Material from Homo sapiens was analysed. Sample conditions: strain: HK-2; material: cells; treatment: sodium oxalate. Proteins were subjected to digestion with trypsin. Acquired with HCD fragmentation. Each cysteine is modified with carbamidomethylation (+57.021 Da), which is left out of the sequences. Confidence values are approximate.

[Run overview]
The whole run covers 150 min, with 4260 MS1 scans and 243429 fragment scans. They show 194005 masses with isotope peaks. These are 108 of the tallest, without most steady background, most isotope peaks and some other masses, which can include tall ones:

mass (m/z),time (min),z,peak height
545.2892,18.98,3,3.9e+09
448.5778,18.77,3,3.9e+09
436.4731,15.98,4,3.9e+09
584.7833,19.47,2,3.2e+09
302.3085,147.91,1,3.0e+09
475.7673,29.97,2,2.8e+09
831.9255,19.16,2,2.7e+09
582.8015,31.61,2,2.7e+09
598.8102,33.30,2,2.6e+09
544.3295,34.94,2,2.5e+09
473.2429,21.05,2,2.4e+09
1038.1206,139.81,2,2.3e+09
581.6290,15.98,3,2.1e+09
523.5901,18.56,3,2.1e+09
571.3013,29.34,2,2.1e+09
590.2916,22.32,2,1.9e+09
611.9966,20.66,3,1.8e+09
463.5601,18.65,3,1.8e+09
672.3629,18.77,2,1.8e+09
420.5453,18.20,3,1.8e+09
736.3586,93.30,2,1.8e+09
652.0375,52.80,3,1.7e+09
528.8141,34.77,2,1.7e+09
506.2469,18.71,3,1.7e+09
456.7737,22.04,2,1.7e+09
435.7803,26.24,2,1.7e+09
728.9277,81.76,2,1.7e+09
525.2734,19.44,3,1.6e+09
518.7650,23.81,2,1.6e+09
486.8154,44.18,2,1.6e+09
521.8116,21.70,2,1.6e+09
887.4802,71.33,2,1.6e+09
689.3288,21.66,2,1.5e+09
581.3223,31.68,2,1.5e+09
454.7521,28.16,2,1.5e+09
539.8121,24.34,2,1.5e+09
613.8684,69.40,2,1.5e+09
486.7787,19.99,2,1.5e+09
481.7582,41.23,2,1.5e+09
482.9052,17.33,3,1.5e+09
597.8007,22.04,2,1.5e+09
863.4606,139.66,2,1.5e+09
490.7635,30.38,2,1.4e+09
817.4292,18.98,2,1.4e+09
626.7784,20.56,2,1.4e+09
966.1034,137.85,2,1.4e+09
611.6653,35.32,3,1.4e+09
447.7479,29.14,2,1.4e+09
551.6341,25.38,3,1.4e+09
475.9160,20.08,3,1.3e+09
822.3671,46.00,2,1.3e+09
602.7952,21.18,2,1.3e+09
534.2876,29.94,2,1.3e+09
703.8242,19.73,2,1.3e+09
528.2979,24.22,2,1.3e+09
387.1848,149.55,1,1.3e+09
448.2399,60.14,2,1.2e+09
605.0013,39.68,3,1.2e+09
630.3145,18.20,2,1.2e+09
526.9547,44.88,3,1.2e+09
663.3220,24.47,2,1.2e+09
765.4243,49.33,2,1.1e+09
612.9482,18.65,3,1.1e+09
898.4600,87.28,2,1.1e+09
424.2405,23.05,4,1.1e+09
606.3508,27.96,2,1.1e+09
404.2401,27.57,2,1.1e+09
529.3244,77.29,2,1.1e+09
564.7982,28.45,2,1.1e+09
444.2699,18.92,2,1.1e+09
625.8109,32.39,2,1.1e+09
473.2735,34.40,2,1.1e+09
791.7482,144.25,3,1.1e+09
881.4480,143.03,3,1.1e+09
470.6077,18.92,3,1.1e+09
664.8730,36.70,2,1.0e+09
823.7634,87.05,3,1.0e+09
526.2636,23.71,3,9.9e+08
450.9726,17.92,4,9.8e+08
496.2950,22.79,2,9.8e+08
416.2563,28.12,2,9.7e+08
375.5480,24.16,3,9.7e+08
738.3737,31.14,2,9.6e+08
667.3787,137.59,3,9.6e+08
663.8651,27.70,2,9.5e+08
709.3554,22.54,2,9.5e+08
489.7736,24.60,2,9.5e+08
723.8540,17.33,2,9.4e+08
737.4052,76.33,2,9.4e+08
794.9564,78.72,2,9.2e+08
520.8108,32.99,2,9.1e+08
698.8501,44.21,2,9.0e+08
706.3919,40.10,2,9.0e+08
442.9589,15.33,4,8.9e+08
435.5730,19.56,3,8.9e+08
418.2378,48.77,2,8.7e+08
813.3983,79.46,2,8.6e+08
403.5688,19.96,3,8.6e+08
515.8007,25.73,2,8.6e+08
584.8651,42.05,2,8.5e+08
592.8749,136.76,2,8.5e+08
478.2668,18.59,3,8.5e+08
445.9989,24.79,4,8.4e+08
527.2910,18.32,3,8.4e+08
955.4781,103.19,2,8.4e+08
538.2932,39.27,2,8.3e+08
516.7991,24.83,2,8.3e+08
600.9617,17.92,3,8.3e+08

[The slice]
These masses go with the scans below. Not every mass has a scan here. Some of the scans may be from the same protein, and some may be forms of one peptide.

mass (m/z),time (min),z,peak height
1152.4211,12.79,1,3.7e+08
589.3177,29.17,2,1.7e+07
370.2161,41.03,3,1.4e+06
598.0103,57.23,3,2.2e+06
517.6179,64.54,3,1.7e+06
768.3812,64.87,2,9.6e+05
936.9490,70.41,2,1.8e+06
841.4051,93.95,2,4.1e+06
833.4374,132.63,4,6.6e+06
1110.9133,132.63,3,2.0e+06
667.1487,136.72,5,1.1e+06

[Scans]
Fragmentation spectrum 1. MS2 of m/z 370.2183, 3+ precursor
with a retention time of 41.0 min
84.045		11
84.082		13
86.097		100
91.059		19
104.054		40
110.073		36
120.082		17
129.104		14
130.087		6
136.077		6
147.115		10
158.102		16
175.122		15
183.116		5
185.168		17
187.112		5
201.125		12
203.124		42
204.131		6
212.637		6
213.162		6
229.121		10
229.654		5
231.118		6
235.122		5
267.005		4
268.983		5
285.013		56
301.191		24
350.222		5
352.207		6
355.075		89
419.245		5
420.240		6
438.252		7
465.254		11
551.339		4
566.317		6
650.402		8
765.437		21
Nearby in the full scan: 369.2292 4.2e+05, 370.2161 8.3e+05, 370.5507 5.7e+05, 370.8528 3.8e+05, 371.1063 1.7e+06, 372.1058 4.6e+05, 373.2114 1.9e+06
Sequence: MVIDVLHPGK 0.90
Annotation: 86.10 imm L/I | 203.12 a(2) | 104.05 imm M | 110.07 imm H | 301.19 y(3) | 765.44 y(7) | 185.17 internal VI-CO | 129.10 y(1)-H2O | 84.08 imm K-NH3 | 201.13 internal ID-CO | 465.25 internal DVLH | 147.12 y(1) | 229.12 internal ID | 650.40 y(6) | 438.25 y(4) | 231.12 b(2) | 130.09 y(1)-NH3 | 420.24 y(4)-H2O | 213.16 internal VI | 187.11 y(2)-NH3 | 235.12 internal HP | 350.22 internal VLH | 551.34 y(5)

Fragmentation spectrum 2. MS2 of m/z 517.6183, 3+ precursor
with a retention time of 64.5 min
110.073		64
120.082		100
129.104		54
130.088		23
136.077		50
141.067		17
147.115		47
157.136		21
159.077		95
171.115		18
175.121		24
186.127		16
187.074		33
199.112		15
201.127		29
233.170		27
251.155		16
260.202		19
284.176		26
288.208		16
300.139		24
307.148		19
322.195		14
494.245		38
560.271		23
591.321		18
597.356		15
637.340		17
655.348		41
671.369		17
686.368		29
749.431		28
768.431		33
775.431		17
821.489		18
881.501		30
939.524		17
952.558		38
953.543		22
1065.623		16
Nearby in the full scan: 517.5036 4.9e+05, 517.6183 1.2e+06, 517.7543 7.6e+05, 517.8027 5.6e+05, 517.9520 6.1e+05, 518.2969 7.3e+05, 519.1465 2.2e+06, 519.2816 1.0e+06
Sequence: DAGNQLALIEELHK 0.99
Annotation: 159.08 a(2) | 110.07 imm H | 129.10 y(1)-H2O | 147.12 y(1) | 655.35 y(5) | 952.56 y(8) | 768.43 y(6) | 187.07 b(2) | 881.50 y(7) | 284.18 y(2) | 130.09 y(1)-NH3 | 637.34 y(5)-H2O | 251.16 internal LH | 1065.62 y(9) | 597.36 y(10)++

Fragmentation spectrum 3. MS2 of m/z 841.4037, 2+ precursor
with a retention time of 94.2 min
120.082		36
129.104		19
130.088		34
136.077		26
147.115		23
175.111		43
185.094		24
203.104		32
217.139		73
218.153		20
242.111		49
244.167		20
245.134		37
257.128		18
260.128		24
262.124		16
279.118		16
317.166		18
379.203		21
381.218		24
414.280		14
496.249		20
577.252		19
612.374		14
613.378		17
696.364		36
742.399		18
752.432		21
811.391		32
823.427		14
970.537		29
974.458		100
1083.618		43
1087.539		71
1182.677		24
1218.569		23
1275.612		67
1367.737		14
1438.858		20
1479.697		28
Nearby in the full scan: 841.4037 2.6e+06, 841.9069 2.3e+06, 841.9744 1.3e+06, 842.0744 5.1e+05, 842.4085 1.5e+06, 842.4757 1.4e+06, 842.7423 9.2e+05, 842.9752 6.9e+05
Sequence: TTGFGMIYDSLDYAK 0.99
Annotation: 974.46 y(8) | 217.14 internal MI-CO | 1087.54 y(9) | 1275.61 y(11) | 175.11 a(2) | 245.13 internal MI | 120.08 imm F | 696.36 y(6) | 130.09 y(1)-NH3 | 203.10 b(2) | 811.39 y(7) | 1479.70 y(13) | 136.08 imm Y | 185.09 b(2)-H2O | 260.13 b(3) | 381.22 y(3) | 147.12 y(1) | 1218.57 y(10) | 496.25 y(4) | 218.15 y(2) | 129.10 y(1)-H2O | 577.25 b(6)-H2O | 262.12 internal GFG

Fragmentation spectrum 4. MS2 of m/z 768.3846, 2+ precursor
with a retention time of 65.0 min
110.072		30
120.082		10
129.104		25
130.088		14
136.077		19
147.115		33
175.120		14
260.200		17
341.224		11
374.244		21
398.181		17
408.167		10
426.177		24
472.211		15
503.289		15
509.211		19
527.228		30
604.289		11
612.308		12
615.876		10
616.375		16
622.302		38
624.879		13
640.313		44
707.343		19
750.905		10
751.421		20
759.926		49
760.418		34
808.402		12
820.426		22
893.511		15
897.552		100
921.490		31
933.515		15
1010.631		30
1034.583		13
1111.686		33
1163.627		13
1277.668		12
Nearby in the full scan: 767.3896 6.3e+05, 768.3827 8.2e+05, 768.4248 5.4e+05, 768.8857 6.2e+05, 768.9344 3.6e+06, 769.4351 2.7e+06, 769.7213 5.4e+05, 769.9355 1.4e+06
Sequence: DVQEMILSSATADR 0.85
Annotation: 820.43 y(8) | 707.34 y(7) | 472.21 b(4) | 933.52 y(9) | 175.12 y(1)

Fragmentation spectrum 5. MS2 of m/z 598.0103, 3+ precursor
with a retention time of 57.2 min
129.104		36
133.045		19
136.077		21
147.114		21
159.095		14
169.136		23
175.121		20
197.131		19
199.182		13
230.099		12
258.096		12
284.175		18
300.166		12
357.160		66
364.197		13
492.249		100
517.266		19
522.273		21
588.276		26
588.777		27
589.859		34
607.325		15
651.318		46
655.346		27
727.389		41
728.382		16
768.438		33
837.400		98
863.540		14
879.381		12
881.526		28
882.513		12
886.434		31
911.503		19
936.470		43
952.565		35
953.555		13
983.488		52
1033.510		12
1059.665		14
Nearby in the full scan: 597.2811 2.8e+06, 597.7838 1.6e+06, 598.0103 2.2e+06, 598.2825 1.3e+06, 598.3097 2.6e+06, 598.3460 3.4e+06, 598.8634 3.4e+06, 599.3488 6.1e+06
Against scan 2, the neutral mass is about 241.18 Da heavier. Shared peaks include scan 2's y(1), y(2), y(5), y(6) and y(8).
Sequence: KLDAGNQLALIEELHK 0.90
Annotation: 727.39 b(7) | 129.10 y(1)-H2O | 952.57 y(8) | 768.44 y(6) | 881.53 y(7) | 655.35 y(5) | 147.11 y(1) | 911.50 b(9) | 284.18 y(2) | 364.20 b(7)++ | 300.17 b(6)++

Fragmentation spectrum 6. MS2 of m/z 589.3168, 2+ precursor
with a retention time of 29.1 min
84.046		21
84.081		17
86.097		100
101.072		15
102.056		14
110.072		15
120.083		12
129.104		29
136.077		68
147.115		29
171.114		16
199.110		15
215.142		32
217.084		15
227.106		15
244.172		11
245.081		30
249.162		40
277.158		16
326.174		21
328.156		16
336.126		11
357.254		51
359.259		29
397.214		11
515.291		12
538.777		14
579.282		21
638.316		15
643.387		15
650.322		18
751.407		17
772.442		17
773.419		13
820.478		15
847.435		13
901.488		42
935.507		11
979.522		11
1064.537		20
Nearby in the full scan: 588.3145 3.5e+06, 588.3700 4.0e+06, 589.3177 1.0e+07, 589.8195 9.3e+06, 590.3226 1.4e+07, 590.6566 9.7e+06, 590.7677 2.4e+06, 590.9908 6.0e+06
Sequence: TPEVLAEAYGK 0.90
Annotation: 86.10 imm L/I | 136.08 imm Y | 129.10 y(1)-H2O | 147.12 y(1) | 84.05 imm E-H2O | 326.17 internal PEV | 751.41 y(7) | 84.08 imm K-NH3 | 328.16 b(3) | 171.11 a(2) | 199.11 b(2) | 638.32 y(6) | 102.06 imm E | 979.52 y(9)

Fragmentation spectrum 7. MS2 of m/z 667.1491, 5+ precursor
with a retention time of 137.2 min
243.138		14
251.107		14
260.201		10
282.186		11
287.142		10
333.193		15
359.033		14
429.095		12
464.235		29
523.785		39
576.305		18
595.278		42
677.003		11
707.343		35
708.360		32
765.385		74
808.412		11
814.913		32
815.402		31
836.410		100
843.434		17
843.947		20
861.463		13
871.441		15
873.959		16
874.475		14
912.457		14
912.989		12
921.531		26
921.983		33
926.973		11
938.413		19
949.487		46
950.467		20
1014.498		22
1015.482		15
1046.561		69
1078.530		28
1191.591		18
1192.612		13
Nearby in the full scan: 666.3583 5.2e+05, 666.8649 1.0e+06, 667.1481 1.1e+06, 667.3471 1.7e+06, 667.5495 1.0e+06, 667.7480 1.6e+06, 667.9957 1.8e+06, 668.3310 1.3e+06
Sequence: IVKPN(deam)GEKPDEFESGISQALLELEMNSDLK 0.45
Annotation: 949.49 y(8) | 707.34 y(6) | 814.91 b(15)++ | 1078.53 y(9) | 1014.50 b(19)++ | 843.95 y(15)-NH3++ | 576.31 y(5) | 1191.59 y(10) | 843.43 y(15)-H2O++ | 871.44 b(16)++ | 260.20 y(2)

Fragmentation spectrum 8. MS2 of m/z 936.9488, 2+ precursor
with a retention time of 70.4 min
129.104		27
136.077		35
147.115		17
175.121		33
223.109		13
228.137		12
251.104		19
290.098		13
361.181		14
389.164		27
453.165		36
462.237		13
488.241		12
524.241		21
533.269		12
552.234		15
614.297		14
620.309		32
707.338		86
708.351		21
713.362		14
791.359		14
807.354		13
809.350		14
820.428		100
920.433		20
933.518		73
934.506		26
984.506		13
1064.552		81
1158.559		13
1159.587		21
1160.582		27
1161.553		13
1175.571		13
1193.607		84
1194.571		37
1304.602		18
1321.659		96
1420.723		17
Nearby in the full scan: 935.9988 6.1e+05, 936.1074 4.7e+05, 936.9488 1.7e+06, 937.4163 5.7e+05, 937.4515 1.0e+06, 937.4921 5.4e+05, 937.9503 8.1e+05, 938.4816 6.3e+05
Relative to scan 4, this peptide measures about 337.13 Da heavier. Shared peaks include that scan's y(1), y(7), y(8) and y(9). Shifted by that mass: that scan's b(4) to 809.35 (b(7) here).
Sequence: YSSDVQEMILSSATADR 0.99
Annotation: 820.43 y(8) | 1321.66 y(12) | 707.34 y(7) | 1193.61 y(11) | 1064.55 y(10) | 933.52 y(9) | 453.17 b(4) | 136.08 imm Y | 175.12 y(1) | 620.31 y(6) | 524.24 a(5) | 251.10 b(2) | 1304.60 y(12)-NH3 | 1420.72 y(13) | 552.23 b(5) | 809.35 b(7) | 361.18 y(3) | 462.24 y(4) | 223.11 a(2) | 1175.57 y(11)-H2O | 228.14 internal VQ | 533.27 y(5)

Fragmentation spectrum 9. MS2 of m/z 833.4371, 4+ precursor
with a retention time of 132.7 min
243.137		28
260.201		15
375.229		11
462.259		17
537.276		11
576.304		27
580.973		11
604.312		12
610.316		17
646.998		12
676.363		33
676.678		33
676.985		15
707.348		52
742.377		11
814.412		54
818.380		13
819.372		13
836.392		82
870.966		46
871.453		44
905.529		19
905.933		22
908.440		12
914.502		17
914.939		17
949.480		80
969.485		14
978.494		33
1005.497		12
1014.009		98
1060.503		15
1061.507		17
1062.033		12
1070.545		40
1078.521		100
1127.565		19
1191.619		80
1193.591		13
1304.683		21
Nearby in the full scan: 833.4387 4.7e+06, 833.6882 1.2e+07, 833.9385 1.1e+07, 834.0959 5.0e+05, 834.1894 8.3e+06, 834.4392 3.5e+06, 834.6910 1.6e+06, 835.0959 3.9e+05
Sequence: IVKPNGEKPDEFESGISQALLELEMNSDLK 0.99
Annotation: 1078.52 y(9) | 1014.01 b(19)++ | 836.39 y(7) | 949.48 y(8) | 1191.62 b(22)++ | 814.41 b(15)++ | 707.35 y(6) | 870.97 b(16)++ | 1070.55 b(20)++ | 978.49 b(18)++ | 243.14 internal LE | 576.30 y(5) | 905.93 b(17)-NH3++ | 1304.68 y(11) | 1061.51 y(9)-NH3 | 462.26 y(4) | 1060.50 y(9)-H2O | 260.20 y(2) | 969.49 b(18)-H2O++ | 819.37 y(7)-NH3 | 818.38 y(7)-H2O | 1062.03 b(20)-NH3++ | 604.31 b(11)++ | 1005.50 b(19)-NH3++ | 375.23 y(3) | 742.38 b(13)++ | 580.97 b(16)+++

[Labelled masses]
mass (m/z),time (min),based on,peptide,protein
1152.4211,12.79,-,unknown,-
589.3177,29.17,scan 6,TPEVLAEAYGK,NT5DC1
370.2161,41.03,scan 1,MVIDVLHPGK,RPS24
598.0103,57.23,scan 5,KLDAGNQLALIEELHK,GCN1
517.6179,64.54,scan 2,DAGNQLALIEELHK,GCN1
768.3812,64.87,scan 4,DVQEMILSSATADR,GCN1
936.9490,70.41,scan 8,YSSDVQEMILSSATADR,GCN1
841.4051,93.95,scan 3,TTGFGMIYDSLDYAK,RPS24
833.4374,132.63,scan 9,IVKPNGEKPDEFESGISQALLELEMNSDLK,RPS7
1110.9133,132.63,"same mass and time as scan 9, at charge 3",IVKPNGEKPDEFESGISQALLELEMNSDLK,RPS7
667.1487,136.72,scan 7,IVKPN(deam)GEKPDEFESGISQALLELEMNSDLK (only a guess),"RPS7, if the peptide is right"

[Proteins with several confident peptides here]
- Scans 1 and 3: 2 peptides of Small ribosomal subunit protein eS24 (RPS24, P62847). These scans cover residues 23-32 and 69-83 of its 133 residues.
- Scans 2, 4, 5 and 8: 4 peptides of Stalled ribosome sensor GCN1 (GCN1, Q92616). These scans cover residues 2222-2237 and 2505-2521 of its 2671 residues.